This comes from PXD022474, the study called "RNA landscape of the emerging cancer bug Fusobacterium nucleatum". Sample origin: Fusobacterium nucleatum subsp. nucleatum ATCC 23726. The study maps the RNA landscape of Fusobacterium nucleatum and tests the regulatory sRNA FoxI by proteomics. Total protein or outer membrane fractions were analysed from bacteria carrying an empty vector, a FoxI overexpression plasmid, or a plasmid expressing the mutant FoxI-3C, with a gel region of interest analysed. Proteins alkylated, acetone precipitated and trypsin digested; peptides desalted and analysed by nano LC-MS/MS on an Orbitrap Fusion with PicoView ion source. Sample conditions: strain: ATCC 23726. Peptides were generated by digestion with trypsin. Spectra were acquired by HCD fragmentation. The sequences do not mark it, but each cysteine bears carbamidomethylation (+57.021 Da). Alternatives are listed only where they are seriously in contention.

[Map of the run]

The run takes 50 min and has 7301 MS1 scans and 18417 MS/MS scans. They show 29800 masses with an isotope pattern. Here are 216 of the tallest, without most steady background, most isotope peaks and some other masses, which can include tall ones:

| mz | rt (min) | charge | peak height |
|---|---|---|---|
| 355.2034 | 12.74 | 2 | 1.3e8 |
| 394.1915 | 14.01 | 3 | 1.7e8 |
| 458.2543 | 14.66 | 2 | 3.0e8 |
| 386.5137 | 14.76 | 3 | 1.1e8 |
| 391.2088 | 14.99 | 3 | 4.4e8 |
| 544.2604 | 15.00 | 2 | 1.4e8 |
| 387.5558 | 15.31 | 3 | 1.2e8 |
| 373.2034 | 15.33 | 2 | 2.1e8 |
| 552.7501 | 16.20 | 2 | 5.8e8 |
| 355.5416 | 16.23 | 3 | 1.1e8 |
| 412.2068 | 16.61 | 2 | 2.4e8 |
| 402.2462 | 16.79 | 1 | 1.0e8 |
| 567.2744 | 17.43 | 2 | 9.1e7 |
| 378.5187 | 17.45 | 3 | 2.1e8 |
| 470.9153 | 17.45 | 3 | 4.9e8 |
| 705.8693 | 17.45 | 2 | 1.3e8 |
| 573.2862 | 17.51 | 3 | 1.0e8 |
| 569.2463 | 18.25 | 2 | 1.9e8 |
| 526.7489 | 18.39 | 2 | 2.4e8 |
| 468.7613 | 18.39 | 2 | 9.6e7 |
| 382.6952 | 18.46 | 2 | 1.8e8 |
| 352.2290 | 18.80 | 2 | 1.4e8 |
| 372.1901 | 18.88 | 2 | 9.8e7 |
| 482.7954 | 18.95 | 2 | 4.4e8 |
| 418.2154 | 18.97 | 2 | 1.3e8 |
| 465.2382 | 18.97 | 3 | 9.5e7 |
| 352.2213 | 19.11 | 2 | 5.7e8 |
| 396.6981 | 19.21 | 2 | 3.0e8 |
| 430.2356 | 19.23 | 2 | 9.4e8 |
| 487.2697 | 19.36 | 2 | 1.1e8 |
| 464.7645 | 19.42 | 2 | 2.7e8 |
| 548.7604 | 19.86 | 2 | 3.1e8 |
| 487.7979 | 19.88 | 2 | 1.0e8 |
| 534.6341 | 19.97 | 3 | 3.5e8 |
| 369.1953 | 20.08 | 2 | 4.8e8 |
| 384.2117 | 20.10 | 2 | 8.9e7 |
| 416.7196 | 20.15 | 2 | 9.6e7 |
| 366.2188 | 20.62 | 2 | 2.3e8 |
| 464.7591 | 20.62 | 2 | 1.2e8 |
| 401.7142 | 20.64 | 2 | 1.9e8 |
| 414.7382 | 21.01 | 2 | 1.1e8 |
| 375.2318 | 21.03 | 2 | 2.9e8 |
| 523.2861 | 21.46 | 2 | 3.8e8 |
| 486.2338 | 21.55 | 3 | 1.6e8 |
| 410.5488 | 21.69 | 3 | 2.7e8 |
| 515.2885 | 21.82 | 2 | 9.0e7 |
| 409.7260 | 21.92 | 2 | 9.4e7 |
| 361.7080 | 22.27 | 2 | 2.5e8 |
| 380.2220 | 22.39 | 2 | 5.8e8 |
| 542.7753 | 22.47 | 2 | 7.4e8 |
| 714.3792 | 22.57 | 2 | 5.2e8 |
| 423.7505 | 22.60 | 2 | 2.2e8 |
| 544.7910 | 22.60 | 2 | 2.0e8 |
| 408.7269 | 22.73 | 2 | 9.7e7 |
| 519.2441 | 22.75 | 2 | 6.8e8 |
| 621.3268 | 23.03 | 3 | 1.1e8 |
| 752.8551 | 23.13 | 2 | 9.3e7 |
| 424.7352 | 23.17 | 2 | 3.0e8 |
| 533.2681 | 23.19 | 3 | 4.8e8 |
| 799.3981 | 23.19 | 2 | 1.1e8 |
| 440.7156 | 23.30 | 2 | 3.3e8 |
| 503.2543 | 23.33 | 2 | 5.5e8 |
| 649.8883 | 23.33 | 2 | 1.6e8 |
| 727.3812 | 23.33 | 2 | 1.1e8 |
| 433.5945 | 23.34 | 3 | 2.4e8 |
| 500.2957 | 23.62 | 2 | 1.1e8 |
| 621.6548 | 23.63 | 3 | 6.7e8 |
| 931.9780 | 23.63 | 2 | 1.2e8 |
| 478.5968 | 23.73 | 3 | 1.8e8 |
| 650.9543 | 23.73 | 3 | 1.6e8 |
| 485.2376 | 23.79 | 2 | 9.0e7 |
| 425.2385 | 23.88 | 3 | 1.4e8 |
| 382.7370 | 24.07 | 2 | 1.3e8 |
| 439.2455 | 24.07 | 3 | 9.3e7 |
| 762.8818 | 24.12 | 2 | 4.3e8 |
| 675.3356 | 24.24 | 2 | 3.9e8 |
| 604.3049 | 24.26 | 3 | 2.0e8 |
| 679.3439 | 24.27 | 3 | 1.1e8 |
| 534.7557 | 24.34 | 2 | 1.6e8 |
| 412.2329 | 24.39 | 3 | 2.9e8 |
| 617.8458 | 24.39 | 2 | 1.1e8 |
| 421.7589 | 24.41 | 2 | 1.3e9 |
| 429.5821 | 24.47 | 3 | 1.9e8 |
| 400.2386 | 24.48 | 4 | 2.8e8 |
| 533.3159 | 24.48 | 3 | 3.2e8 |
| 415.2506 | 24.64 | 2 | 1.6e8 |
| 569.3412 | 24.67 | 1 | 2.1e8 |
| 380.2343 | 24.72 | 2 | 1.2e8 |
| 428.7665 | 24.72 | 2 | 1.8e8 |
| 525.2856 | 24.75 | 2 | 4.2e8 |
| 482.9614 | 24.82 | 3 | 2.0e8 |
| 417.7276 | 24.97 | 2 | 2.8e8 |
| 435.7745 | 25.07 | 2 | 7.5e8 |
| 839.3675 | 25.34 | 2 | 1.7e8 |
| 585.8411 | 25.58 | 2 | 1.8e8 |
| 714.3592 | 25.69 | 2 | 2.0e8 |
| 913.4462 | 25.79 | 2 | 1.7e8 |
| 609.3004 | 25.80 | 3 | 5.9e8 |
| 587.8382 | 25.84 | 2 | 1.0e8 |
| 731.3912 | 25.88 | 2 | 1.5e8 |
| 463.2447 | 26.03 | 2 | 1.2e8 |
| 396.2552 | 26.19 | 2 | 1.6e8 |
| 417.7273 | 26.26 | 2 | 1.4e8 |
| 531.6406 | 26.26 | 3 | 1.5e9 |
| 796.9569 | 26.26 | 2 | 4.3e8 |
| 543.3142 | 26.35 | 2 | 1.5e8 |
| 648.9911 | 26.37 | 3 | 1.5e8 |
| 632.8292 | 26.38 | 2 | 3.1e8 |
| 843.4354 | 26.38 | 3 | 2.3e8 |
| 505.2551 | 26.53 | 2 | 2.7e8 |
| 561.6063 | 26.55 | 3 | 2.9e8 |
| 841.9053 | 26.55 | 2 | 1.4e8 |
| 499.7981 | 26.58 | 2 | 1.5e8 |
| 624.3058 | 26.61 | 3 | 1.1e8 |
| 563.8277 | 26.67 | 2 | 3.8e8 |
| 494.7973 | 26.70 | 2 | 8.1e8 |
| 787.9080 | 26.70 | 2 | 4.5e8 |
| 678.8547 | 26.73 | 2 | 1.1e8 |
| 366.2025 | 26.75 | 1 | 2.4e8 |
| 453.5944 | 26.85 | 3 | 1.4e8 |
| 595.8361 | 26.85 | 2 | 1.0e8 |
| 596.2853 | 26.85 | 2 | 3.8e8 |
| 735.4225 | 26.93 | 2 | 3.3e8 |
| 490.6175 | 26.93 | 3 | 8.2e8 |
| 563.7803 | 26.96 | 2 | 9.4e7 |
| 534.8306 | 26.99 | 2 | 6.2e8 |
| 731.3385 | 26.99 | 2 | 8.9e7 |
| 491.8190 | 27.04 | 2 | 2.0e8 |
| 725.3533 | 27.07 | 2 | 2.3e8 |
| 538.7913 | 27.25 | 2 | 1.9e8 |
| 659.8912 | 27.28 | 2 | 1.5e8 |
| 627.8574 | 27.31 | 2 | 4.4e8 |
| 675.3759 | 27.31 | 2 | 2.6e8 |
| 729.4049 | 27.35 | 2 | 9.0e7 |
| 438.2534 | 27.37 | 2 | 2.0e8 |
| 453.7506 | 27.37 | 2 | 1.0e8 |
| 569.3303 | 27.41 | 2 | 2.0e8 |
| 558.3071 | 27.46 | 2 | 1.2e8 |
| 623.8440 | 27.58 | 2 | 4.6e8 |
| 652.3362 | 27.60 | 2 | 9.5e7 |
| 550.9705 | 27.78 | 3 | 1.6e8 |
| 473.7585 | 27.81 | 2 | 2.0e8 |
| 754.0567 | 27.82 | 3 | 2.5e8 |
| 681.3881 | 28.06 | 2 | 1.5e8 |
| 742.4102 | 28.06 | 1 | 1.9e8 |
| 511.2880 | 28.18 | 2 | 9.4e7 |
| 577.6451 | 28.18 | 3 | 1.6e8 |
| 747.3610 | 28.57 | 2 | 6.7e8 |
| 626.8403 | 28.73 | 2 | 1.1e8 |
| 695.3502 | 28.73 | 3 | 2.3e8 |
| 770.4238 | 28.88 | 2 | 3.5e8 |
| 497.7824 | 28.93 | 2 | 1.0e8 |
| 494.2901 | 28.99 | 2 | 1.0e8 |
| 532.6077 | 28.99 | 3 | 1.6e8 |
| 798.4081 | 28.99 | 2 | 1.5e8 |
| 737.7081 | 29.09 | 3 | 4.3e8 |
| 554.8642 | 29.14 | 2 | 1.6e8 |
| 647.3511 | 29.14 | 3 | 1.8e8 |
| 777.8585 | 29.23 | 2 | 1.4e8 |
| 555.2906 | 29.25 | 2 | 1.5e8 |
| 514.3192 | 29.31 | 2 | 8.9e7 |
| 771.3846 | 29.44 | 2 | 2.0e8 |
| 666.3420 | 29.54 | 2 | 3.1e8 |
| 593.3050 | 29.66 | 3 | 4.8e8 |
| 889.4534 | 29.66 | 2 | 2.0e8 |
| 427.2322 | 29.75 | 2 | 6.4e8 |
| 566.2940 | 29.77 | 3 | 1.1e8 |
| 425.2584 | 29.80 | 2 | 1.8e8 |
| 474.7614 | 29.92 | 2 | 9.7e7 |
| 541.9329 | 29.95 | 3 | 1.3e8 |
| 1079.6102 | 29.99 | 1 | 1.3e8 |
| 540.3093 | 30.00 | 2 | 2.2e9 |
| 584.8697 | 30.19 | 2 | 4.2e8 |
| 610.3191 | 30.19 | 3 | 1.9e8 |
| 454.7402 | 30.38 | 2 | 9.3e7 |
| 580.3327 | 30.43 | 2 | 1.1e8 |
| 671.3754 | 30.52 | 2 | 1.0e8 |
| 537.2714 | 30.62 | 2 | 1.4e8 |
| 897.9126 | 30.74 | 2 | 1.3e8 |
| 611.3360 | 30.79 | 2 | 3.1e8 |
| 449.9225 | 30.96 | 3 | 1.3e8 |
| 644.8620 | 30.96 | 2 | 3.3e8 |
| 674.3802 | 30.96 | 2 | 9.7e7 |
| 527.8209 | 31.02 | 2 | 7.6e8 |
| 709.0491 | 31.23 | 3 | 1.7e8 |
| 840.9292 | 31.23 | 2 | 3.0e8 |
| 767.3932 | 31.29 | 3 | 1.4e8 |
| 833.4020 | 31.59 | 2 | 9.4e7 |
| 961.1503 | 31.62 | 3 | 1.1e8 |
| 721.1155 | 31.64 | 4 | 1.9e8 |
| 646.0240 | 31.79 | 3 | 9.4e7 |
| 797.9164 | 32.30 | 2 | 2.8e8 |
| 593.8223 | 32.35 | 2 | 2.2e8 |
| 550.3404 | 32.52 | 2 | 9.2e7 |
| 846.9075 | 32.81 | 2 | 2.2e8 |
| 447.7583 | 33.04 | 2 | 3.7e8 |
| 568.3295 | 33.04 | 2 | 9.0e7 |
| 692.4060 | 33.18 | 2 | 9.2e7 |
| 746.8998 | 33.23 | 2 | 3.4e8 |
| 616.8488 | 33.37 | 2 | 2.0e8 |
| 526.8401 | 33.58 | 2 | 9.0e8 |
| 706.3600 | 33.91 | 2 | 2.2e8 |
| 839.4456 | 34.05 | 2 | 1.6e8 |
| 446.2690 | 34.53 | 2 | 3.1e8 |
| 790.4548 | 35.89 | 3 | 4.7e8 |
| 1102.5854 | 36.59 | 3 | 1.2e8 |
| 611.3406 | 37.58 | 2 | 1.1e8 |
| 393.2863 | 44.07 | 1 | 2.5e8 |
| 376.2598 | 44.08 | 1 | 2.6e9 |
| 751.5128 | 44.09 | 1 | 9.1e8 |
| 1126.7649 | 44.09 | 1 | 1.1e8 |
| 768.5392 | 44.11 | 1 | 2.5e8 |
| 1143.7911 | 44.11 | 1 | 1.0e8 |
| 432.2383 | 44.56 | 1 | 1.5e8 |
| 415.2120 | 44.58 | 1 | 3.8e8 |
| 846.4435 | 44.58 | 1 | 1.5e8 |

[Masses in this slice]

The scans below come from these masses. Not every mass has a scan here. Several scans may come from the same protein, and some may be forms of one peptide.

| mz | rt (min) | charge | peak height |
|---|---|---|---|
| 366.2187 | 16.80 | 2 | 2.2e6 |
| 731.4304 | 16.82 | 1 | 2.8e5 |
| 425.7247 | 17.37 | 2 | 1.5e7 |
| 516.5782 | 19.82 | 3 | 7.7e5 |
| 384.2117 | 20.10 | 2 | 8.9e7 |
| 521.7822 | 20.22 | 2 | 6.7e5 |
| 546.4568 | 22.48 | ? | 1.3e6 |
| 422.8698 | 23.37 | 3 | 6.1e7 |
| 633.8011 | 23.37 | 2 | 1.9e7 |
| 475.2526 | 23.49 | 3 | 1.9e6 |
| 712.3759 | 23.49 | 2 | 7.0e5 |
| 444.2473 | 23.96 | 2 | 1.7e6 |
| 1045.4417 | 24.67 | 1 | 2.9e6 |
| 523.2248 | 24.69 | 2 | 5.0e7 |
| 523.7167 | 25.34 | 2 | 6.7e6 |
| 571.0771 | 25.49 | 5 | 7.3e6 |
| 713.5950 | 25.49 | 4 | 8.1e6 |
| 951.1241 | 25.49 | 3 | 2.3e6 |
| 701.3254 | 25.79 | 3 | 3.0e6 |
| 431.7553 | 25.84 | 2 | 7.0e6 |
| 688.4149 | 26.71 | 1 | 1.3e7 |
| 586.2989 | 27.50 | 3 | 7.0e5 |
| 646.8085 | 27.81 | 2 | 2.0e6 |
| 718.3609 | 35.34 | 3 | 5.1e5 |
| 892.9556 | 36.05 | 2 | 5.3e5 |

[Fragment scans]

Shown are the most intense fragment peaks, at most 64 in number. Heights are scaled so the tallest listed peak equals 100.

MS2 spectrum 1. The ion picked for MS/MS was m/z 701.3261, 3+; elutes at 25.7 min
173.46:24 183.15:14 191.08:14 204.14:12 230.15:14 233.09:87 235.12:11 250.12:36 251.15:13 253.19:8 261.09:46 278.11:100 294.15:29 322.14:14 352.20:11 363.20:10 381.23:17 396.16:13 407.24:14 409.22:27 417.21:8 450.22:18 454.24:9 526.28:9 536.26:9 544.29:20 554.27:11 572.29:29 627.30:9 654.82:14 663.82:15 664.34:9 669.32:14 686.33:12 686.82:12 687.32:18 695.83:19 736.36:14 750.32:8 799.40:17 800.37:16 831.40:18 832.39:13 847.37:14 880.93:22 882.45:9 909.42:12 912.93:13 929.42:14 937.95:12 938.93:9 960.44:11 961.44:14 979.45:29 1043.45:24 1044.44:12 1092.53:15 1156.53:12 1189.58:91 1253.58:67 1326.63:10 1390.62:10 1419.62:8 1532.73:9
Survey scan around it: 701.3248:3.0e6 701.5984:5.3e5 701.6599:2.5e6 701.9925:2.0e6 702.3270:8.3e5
Matched peaks: y2 294.15 | y3 407.24 | y8 1043.45 | y9 1156.53 | y10 1253.58 | y10^2+ 627.30 | y11 1390.62 | y11^2+ 695.83 | y14^2+ 831.40 | y15^2+ 912.93 | b2 278.11 | y2-64 230.15 | y6-64 736.36 | y8-64 979.45 | y9-64 1092.53 | y10-64 1189.58 | y11-64 1326.63 | y11-64^2+ 663.82 | y11-18^2+ 686.82 | y14-64^2+ 799.40 | y15-64^2+ 880.93 | y16-17^2+ 961.44 | b2-17 261.09 | b8-17 929.42 | a2 250.12 | internal YGT 322.14 | internal TIH 352.20 | internal GTIH 409.22
Putative peptide: YNYGTIHPINETM(+31.99)ELM(+15.99)K (highly likely)

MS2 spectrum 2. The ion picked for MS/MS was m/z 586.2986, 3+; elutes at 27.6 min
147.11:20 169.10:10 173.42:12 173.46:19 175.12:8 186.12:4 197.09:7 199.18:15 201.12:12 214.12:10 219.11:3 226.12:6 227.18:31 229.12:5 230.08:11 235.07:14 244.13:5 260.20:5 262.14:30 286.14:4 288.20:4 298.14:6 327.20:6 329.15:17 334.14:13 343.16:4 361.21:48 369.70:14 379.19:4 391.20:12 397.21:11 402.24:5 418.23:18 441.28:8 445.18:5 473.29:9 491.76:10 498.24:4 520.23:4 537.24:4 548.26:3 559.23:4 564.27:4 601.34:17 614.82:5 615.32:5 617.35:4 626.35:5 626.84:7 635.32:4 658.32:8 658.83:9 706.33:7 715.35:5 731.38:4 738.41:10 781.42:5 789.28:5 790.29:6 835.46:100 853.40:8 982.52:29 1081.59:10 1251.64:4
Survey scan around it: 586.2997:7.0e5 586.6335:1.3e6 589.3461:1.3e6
Matched peaks: y1 175.12 | y2 288.20 | y3 402.24 | y4 473.29 | y5 601.34 | y6 738.41 | y6^2+ 369.70 | y7 835.46 | y7^2+ 418.23 | y8 982.52 | y8^2+ 491.76 | y9 1081.59 | y10^2+ 614.82 | b2 214.12 | b3 329.15 | b2-17 197.09 | a2 186.12 | internal SM(+15.99)V 334.14 | internal PHQAN 548.26
Putative peptide: VNDLSM(+15.99)VFPHQANLR (almost certain)

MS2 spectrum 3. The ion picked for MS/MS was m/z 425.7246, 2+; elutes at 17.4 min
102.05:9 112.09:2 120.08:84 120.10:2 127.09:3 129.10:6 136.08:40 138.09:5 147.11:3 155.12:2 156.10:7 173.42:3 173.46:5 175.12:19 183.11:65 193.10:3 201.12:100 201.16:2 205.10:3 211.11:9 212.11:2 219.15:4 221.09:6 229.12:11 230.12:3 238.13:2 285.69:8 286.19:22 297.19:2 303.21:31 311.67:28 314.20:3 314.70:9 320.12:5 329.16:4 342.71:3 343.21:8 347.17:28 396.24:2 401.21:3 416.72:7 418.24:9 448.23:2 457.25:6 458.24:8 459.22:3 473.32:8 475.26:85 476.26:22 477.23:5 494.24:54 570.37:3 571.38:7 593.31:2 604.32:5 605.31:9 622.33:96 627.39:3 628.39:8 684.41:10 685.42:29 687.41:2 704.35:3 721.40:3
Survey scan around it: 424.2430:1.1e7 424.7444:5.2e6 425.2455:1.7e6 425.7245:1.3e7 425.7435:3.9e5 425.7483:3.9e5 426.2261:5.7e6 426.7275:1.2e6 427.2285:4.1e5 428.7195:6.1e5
Matched peaks: y1 147.11 | y2 303.21 | y3 418.24 | y4 475.26 | y4^2+ 238.13 | y5 622.33 | y5^2+ 311.67 | y6 721.40 | b2 229.12 | y1-18 129.10 | y2-17 286.19 | y3-17 401.21 | y4-18 457.25 | y4-17 458.24 | y5-18 604.32 | y5-17 605.31 | b2-18 211.11 | a1 102.05 | a2 201.12 | precursor-18^2+ 416.72 | internal FG 205.10 | internal FGD 320.12 | internal GDR 329.16 | immonium R-17 112.09 | immonium F 120.08
Putative peptide: EVFGDRK (almost certain)
Further peaks fit a co-eluting peptide: YGGPGLKR (2+), giving y1 175.12 | b2 221.09 | y4 473.32 | y5 570.37 | y6 627.39 | y7 684.41

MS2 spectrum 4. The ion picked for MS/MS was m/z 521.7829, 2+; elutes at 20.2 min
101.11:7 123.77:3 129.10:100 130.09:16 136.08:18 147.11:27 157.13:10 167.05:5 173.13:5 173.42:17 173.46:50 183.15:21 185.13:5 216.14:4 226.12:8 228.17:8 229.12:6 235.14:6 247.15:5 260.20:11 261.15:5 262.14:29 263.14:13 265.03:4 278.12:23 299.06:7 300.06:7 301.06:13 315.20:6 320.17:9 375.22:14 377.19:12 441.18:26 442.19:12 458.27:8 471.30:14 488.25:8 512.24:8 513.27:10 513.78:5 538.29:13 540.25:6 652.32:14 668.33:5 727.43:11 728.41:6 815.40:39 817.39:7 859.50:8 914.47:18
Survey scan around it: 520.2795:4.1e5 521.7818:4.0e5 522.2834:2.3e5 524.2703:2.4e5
Matched peaks: y1 147.11 | y2 262.14 | y3 375.22 | y4 538.29 | y5 652.32 | y6 815.40 | y7 914.47 | b2 228.17 | y1-18 129.10 | y1-17 130.09 | b4-17 488.25 | a1 101.11 | precursor-17^2+ 513.27 | internal YNY 441.18 | immonium Y 136.08
Putative peptide: KVYNYIDK (almost certain)

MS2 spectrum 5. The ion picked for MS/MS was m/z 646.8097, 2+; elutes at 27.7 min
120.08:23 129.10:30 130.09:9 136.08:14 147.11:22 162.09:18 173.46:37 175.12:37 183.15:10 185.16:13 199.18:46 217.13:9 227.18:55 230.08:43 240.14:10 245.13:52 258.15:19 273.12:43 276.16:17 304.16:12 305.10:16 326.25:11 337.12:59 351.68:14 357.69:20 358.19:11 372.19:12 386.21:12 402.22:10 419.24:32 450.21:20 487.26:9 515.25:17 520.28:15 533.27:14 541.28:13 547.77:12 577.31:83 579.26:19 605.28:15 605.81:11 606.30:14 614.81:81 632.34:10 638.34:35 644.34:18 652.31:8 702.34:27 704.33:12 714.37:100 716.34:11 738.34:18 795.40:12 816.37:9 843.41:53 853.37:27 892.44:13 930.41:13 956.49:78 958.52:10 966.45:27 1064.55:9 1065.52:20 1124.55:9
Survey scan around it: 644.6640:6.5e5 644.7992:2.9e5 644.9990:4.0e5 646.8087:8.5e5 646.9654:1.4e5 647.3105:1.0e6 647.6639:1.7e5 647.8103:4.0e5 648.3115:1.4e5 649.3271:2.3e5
Matched peaks: y1 175.12 | y3 419.24 | y4 520.28 | y5 577.31 | y6 714.37 | y6^2+ 357.69 | y7 843.41 | y8 956.49 | b2 337.12 | b3 450.21 | b4 579.26 | y3-17 402.22 | b2-64 273.12 | b3-64 386.21 | b4-64 515.25 | b5-64 652.31 | a1 162.09 | precursor-64^2+ 614.81 | immonium F 120.08 | immonium Y 136.08
Putative peptide: (+26.02)-YM(+15.99)LEHGTPFR (highly likely)

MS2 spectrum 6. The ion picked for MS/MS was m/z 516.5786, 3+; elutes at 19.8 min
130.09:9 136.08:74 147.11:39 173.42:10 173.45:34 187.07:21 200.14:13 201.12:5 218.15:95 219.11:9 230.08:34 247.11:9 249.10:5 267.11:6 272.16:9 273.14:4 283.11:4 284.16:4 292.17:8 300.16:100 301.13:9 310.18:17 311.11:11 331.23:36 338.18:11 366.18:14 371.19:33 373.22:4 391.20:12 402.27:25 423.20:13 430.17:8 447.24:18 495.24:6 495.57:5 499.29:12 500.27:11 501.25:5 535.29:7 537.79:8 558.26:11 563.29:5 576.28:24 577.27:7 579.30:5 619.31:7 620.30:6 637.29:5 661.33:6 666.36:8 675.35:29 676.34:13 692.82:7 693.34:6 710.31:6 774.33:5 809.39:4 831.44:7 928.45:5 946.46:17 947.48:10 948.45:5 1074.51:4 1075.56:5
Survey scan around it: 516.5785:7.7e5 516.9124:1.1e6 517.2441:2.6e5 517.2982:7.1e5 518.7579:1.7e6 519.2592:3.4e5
Matched peaks: y1 147.11 | y2 310.18 | y3 447.24 | y4 576.28 | y5 675.35 | y5^2+ 338.18 | y7 831.44 | y8 946.46 | y9^2+ 537.79 | y10^2+ 619.31 | y11^2+ 692.82 | b2 311.11 | y1-17 130.09 | y2-18 292.17 | y4-18 558.26 | y8-18 928.45 | b2-64 247.11 | b6-64 710.31 | a2 283.11 | precursor-64^3+ 495.24 | internal VEH 366.18 | internal DGVV 371.19 | internal EHY 430.17 | immonium Y 136.08
Putative peptide: YM(+15.99)YKDGVVEHYK (almost certain)

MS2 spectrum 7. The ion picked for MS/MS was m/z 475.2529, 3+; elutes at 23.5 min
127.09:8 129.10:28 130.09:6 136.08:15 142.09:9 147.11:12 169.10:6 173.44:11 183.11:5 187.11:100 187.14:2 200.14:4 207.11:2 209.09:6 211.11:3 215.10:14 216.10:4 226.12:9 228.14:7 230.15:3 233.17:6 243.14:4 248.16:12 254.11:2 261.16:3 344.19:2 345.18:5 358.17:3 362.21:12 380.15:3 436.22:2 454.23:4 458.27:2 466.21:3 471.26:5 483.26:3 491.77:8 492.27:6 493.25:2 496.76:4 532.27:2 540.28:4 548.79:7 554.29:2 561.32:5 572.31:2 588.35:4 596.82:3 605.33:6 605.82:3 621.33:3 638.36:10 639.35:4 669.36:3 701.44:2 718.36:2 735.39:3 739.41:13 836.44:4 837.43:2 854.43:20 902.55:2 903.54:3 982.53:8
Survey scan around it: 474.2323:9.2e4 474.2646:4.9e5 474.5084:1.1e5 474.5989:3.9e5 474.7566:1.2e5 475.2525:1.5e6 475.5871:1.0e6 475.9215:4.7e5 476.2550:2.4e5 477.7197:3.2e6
Matched peaks: y1 147.11 | y2 248.16 | y3 362.21 | y5 638.36 | y6 739.41 | y7 854.43 | y8 982.53 | y8^2+ 491.77 | y9^2+ 548.79 | y10^2+ 605.33 | b2 215.10 | y1-18 129.10 | y1-17 130.09 | y2-18 230.15 | y3-18 344.19 | y3-17 345.18 | y4-17 458.27 | y5-17 621.33 | y7-18 836.44 | y8-17^2+ 483.26 | y9-17^2+ 540.28 | y10-17^2+ 596.82 | a2 187.11 | internal LN-28 200.14 | internal NT 216.10 | internal LN 228.14 | internal NKD 358.17 | internal LNKD 471.26 | immonium Y 136.08
Putative peptide: DVLNKDTYLNTK (almost certain)

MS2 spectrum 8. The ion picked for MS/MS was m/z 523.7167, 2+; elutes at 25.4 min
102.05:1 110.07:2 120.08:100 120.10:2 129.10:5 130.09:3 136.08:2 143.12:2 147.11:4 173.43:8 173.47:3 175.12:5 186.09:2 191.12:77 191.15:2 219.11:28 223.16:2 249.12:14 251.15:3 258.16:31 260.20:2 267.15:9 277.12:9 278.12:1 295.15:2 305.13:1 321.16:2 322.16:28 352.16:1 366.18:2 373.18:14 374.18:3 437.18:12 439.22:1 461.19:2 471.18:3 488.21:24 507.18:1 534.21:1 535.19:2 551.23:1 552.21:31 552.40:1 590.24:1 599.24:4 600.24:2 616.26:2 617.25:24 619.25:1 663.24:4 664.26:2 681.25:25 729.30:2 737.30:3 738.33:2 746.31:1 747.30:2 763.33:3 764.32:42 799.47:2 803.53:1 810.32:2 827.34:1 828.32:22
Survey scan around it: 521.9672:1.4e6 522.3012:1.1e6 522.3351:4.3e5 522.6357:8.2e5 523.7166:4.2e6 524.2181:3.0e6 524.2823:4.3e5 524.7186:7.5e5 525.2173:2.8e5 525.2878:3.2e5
Matched peaks: y1 175.12 | y2 322.16 | y3 437.18 | y4 552.21 | y5 681.25 | y6 828.32 | b2 219.11 | b3 366.18 | y2-64 258.16 | y2-17 305.13 | y3-64 373.18 | y4-64 488.21 | y5-64 617.25 | y5-18 663.24 | y6-64 764.32 | a2 191.12 | internal FE-28 249.12 | internal FF-28 267.15 | internal FE 277.12 | internal FF 295.15 | immonium E 102.05 | immonium F 120.08
Putative peptide: AFFEN(+0.98)DM(+15.99)R (almost certain)

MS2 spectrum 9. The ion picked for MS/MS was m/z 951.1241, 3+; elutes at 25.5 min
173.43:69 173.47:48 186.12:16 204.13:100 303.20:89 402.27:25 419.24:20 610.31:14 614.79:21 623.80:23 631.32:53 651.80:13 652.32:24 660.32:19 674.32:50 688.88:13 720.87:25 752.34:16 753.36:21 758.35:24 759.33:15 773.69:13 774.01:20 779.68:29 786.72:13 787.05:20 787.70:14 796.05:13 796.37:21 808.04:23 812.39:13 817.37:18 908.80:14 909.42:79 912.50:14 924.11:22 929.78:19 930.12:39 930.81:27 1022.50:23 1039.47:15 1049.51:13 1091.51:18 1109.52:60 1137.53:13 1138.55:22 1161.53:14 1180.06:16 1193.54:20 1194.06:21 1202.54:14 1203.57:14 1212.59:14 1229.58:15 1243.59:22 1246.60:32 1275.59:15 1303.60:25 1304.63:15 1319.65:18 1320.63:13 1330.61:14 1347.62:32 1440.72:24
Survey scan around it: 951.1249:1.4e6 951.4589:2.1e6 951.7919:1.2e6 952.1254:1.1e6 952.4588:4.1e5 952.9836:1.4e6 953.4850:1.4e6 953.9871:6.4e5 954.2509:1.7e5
Matched peaks: y2 204.13 | y3 303.20 | y4 402.27 | b3 419.24 | b5 631.32 | b7 909.42 | b8 1022.50 | b9 1109.52 | b10 1246.60 | b10^2+ 623.80 | b11 1347.62 | b11^2+ 674.32 | b13^2+ 796.37 | y2-18 186.12 | b9-18 1091.51 | b10-17 1229.58 | b10-18^2+ 614.79 | b11-17 1330.61
Putative peptide: VYRPDYDISHTPM(+15.99)FHQM(+15.99)EGLVVGK (highly likely)

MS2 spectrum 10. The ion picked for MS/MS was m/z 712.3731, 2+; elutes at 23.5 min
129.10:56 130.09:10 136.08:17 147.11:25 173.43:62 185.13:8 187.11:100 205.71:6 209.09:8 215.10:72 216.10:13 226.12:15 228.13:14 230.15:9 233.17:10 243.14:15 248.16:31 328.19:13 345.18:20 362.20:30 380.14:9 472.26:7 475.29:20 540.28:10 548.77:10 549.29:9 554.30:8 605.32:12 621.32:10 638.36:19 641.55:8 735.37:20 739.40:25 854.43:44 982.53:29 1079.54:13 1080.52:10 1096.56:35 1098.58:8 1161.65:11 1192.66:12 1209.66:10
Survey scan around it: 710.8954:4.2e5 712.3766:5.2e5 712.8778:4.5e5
The same neutral mass as scan 7, at another charge and at about the same time. Shared peaks include scan 7's y2, y3, y5, y6, y7, y8, y9^2+ and y10^2+.
Matched peaks: y1 147.11 | y2 248.16 | y3 362.20 | y4 475.29 | y5 638.36 | y6 739.40 | y7 854.43 | y8 982.53 | y9 1096.56 | y9^2+ 548.77 | y10 1209.66 | y10^2+ 605.32 | b2 215.10 | b3 328.19 | y1-18 129.10 | y1-17 130.09 | y2-18 230.15 | y3-17 345.18 | y5-17 621.32 | y9-17 1079.54 | y9-17^2+ 540.28 | a2 187.11 | internal LN 228.13 | internal NK 243.14 | internal DTY 380.14 | immonium Y 136.08
Putative peptide: DVLNKDTYLNTK (almost certain)

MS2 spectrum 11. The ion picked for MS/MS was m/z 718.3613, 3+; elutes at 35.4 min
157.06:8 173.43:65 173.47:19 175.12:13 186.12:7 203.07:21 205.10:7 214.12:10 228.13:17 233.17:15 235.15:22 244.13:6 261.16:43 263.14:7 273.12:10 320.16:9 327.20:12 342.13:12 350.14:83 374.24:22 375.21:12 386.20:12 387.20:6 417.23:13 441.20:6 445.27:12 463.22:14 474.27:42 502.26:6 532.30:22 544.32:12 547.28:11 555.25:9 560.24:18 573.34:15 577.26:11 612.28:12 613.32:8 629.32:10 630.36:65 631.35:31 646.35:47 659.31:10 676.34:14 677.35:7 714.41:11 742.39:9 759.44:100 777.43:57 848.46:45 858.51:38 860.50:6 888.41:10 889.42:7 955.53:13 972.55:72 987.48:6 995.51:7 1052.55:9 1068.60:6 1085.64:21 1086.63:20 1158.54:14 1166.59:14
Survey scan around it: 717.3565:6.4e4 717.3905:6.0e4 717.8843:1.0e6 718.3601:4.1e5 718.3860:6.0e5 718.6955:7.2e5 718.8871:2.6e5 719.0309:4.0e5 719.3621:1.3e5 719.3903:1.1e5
Matched peaks: y1 175.12 | y4 474.27 | y5 573.34 | y6 630.36 | y7 777.43 | y8 848.46 | y10 1052.55 | y11 1166.59 | y19^2+ 995.51 | b2 263.14 | b3 320.16 | b5 547.28 | b8 888.41 | b9 987.48 | b11 1158.54 | y6-17 613.32 | a2 235.15 | internal GVG 214.12 | internal GVGI 327.20 | internal PDEV 441.20
Putative peptide: YVGLNPDEVNGFAFGVGIER (almost certain)

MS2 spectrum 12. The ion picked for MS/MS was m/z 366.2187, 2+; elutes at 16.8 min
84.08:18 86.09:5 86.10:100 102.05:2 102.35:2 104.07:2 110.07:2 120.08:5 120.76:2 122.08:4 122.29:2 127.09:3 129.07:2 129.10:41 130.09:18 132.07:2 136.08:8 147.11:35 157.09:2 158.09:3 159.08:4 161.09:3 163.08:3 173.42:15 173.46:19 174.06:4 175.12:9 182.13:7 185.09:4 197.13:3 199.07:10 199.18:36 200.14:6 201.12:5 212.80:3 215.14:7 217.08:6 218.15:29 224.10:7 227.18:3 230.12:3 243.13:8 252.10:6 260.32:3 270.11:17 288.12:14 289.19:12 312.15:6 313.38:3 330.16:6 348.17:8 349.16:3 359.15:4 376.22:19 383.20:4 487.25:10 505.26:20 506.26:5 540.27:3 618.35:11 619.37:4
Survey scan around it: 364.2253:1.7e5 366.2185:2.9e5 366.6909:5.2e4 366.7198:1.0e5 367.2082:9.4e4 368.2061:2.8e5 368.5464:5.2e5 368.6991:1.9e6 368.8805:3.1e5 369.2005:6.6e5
Matched peaks: y1 147.11 | y2 218.15 | y3 289.19 | y4 376.22 | y5 505.26 | y6 618.35 | b2 227.18 | y1-18 129.10 | y1-17 130.09 | y2-18 200.14 | y2-17 201.12 | y5-18 487.25 | a2 199.18 | internal SA 159.08 | internal ES-18 199.07 | internal IE-28 215.14 | internal ES 217.08 | internal SAA 230.12 | internal IE 243.13 | internal ESA-18 270.11 | internal ESA 288.12 | immonium K-17 84.08 | immonium L/I 86.10 | immonium E 102.05
Putative peptide: IIESAAK (almost certain)

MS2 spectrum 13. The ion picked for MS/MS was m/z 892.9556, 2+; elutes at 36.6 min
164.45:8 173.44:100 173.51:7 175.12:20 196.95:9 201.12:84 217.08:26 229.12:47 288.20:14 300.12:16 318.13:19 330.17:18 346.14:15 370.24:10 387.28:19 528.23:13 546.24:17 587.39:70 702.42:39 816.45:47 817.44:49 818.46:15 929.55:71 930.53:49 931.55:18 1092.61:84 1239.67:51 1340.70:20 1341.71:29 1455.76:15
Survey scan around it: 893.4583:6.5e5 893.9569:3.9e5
Matched peaks: y1 175.12 | y2 288.20 | y3 387.28 | y5 587.39 | y6 702.42 | y7 816.45 | y8 929.55 | y9 1092.61 | y10 1239.67 | y11 1340.70 | y12 1455.76 | b2 229.12 | b3 330.17 | b5 546.24 | y3-17 370.24 | b5-18 528.23 | a2 201.12 | internal TD 217.08 | y7 isotope 817.44 | y11 isotope 1341.71
Putative peptide: DLTDTFYLNDSIVLR (almost certain)

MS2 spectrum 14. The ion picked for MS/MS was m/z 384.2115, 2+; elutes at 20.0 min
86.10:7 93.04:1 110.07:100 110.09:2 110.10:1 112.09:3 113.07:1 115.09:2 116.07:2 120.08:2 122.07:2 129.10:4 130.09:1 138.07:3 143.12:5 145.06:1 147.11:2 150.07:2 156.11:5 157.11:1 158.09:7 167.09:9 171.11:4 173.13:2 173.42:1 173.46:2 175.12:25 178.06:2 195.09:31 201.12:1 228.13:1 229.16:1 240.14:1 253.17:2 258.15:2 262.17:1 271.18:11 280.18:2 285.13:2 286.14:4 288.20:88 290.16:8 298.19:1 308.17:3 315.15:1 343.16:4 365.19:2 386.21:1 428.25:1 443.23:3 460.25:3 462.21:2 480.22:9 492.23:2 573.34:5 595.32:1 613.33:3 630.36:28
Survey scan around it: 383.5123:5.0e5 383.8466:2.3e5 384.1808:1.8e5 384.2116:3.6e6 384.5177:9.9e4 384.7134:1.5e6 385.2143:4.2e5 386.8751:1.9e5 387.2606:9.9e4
Matched peaks: y1 175.12 | y2 288.20 | y4 460.25 | y5 573.34 | y6 630.36 | b2 195.09 | b3 308.17 | b4 365.19 | b5 480.22 | y1-18 157.11 | y1-17 158.09 | y2-17 271.18 | y3-17 386.21 | y4-17 443.23 | y6-17 613.33 | b3-18 290.16 | b5-18 462.21 | a2 167.09 | a3 280.18 | internal GI-28 143.12 | internal GI 171.11 | internal IGD 286.14 | internal GIGD 343.16 | immonium L/I 86.10 | immonium H 110.07 | immonium R-17 112.09
Putative peptide: HGIGDLR (almost certain)

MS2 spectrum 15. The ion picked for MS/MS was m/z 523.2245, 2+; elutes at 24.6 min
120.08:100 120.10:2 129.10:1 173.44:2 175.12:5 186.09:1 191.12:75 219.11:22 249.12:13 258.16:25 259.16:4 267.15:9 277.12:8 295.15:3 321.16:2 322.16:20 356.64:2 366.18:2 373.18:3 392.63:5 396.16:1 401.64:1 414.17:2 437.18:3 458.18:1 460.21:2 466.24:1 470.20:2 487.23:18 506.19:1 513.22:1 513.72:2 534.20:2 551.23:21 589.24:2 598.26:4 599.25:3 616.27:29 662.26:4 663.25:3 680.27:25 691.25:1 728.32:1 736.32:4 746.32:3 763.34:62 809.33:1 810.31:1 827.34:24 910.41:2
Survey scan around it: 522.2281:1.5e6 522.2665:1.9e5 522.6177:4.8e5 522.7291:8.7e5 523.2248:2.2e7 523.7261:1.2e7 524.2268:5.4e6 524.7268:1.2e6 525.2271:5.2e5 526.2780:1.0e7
Compared with scan 8, the neutral mass is about 0.98 Da lighter. Recurring here: scan 8's b2, b3, y1, y2 and y3. Moved by the same mass: that scan's y4 to 551.23, y5 to 680.27, y6 to 827.34.
Matched peaks: y1 175.12 | y2 322.16 | y3 437.18 | y4 551.23 | y5 680.27 | y6 827.34 | y6^2+ 414.17 | b2 219.11 | b3 366.18 | y2-64 258.16 | y3-64 373.18 | y4-64 487.23 | y4-17 534.20 | y5-64 616.27 | y5-18 662.26 | y6-64 763.34 | y6-18 809.33 | y6-17 810.31 | y7-64 910.41 | a2 191.12 | internal FE-28 249.12 | internal FF-28 267.15 | internal FE 277.12 | internal FF 295.15 | internal FEND 506.19 | immonium F 120.08
Putative peptide: AFFENDM(+15.99)R (almost certain)

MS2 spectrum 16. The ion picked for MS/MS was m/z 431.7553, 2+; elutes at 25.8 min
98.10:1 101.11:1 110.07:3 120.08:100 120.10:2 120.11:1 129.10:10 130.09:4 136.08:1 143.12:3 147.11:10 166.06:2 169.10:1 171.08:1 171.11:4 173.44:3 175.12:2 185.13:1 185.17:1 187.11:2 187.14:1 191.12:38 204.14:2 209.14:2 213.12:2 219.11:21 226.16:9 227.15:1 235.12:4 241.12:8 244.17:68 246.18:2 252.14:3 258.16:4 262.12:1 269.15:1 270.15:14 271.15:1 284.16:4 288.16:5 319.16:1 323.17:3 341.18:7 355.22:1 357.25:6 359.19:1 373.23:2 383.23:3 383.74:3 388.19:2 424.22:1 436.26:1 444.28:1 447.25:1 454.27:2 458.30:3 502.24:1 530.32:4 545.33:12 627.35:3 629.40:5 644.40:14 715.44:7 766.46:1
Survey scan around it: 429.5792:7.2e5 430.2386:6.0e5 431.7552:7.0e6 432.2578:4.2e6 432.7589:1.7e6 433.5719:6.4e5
Matched peaks: y1 147.11 | y2 244.17 | y3 357.25 | y4 458.30 | y5 545.33 | y6 644.40 | y7 715.44 | b2 219.11 | y1-18 129.10 | y1-17 130.09 | y2-18 226.16 | a2 191.12 | internal AV-28 143.12 | internal VS-18 169.10 | internal AV 171.11 | internal VS 187.11 | internal VST-18 270.15 | internal VST 288.16 | internal AVST 359.19 | immonium K 101.11 | immonium F 120.08
Putative peptide: FAVSTLPK (almost certain)

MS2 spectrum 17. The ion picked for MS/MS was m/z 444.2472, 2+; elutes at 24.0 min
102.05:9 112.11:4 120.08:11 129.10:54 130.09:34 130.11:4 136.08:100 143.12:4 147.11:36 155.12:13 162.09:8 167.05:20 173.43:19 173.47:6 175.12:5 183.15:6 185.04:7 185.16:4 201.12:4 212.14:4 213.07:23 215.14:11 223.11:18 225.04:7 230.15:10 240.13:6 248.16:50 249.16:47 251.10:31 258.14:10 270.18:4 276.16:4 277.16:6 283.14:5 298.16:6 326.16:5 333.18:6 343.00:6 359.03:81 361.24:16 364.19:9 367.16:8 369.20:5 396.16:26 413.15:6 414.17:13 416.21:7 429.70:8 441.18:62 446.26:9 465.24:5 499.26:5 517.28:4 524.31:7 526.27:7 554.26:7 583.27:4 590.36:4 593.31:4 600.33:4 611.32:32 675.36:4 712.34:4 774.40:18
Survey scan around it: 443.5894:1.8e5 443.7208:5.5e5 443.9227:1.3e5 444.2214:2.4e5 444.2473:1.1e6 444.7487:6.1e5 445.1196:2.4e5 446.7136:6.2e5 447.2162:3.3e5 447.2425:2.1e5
Matched peaks: y1 147.11 | y2 248.16 | y3 361.24 | y4 524.31 | y6 774.40 | b2 277.16 | b3 364.19 | y1-18 129.10 | y1-17 130.09 | y2-18 230.15 | a2 249.16 | internal YSY-18 396.16 | internal YSY 414.17 | internal SYIT 465.24 | immonium Y 136.08 | y1-18 isotope 130.11
Putative peptide: IYSYITK (highly likely)

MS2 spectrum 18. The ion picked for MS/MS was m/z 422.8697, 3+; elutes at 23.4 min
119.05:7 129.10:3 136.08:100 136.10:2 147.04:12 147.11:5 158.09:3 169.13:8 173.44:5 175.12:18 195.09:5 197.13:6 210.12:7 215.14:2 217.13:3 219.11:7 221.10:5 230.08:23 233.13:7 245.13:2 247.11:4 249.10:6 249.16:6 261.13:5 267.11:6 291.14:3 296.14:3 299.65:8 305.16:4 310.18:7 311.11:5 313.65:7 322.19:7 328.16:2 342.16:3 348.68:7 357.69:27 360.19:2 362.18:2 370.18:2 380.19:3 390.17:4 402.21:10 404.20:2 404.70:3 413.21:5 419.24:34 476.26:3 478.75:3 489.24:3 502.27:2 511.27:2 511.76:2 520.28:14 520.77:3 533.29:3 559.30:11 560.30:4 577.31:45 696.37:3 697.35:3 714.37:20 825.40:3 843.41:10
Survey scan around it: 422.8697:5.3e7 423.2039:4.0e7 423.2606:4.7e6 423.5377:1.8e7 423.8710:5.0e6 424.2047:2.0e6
Against scan 5, this peptide measures about 26.02 Da lighter. Shared peaks include scan 5's y1, y3, y5, y6, y6^2+ and y7. Moved by the same mass: scan 5's b2 to 311.11.
Matched peaks: y1 175.12 | y2 322.19 | y3 419.24 | y3^2+ 210.12 | y5 577.31 | y6 714.37 | y6^2+ 357.69 | y7 843.41 | y8^2+ 478.75 | b2 311.11 | y1-17 158.09 | y3-17 402.21 | y5-18 559.30 | y6-18 696.37 | y6-17 697.35 | y6-18^2+ 348.68 | y7-18 825.40 | y7-18^2+ 413.21 | b2-64 247.11 | b3-64 360.19 | b4-64 489.24 | internal HG 195.09 | internal PF-28 217.13 | internal M(+15.99)L-28 233.13 | internal PF 245.13 | internal EH-18 249.10 | internal M(+15.99)L 261.13 | internal EH 267.11 | internal HGT 296.14 | internal LEH-18 362.18 | internal LEH 380.19 | immonium Y 136.08
Putative peptide: YM(+15.99)LEHGTPFR (almost certain)

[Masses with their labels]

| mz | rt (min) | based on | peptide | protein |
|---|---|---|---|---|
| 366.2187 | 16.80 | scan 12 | IIESAAK | fabH |
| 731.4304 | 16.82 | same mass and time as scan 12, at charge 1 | IIESAAK | fabH |
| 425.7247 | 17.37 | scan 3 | EVFGDRK | pheS |
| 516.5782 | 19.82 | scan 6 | YM(+15.99)YKDGVVEHYK | Phophatidylinositol-4-phosphate 5-kinase (D5RBM5) |
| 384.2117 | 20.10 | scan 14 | HGIGDLR | pheS |
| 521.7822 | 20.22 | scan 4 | KVYNYIDK | Phophatidylinositol-4-phosphate 5-kinase (D5RBM5) |
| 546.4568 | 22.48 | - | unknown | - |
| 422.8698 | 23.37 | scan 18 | YM(+15.99)LEHGTPFR | pheS |
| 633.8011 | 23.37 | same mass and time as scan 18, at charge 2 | YM(+15.99)LEHGTPFR | pheS |
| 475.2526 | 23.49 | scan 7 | DVLNKDTYLNTK | Phophatidylinositol-4-phosphate 5-kinase (D5RBM5) |
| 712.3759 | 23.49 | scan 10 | DVLNKDTYLNTK | Phophatidylinositol-4-phosphate 5-kinase (D5RBM5) |
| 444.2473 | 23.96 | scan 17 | IYSYITK | Phophatidylinositol-4-phosphate 5-kinase (D5RBM5) |
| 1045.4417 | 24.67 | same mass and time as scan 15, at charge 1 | AFFENDM(+15.99)R | pheS |
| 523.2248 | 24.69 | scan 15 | AFFENDM(+15.99)R | pheS |
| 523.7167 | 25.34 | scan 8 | AFFEN(+0.98)DM(+15.99)R | pheS |
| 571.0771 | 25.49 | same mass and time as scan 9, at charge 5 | VYRPDYDISHTPM(+15.99)FHQM(+15.99)EGLVVGK | pheS |
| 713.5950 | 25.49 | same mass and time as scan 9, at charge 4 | VYRPDYDISHTPM(+15.99)FHQM(+15.99)EGLVVGK | pheS |
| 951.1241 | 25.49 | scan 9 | VYRPDYDISHTPM(+15.99)FHQM(+15.99)EGLVVGK | pheS |
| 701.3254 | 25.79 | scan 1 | YNYGTIHPINETM(+31.99)ELM(+15.99)K | pheS |
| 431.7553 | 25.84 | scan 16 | FAVSTLPK | fabH |
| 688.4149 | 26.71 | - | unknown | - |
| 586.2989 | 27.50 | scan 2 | VNDLSM(+15.99)VFPHQANLR | fabH |
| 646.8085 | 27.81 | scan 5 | (+26.02)-YM(+15.99)LEHGTPFR | pheS |
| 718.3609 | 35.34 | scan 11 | YVGLNPDEVNGFAFGVGIER | pheS |
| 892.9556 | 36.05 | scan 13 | DLTDTFYLNDSIVLR | pheS |

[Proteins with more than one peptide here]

- Scans 1, 3, 5, 8, 9, 11, 13, 14, 15 and 18: 8 peptides of Phenylalanine--tRNA ligase alpha subunit (pheS, Q8RHB4). These scans cover residues 102-118, 154-168, 178-187, 194-217, 234-240, 293-312 and 318-332 of its 338 residues.
- Scans 2, 12 and 16: 3 peptides of Beta-ketoacyl-[acyl-carrier-protein] synthase III (fabH, Q8RGX7). These scans cover residues 224-231 and 244-265 of its 328 residues.
- Scans 4, 6, 7, 10 and 17: 4 peptides of Phophatidylinositol-4-phosphate 5-kinase (HMPREF0397_0610, D5RBM5). These scans cover residues 100-107, 173-179, 186-197 and 294-305 of its 314 residues.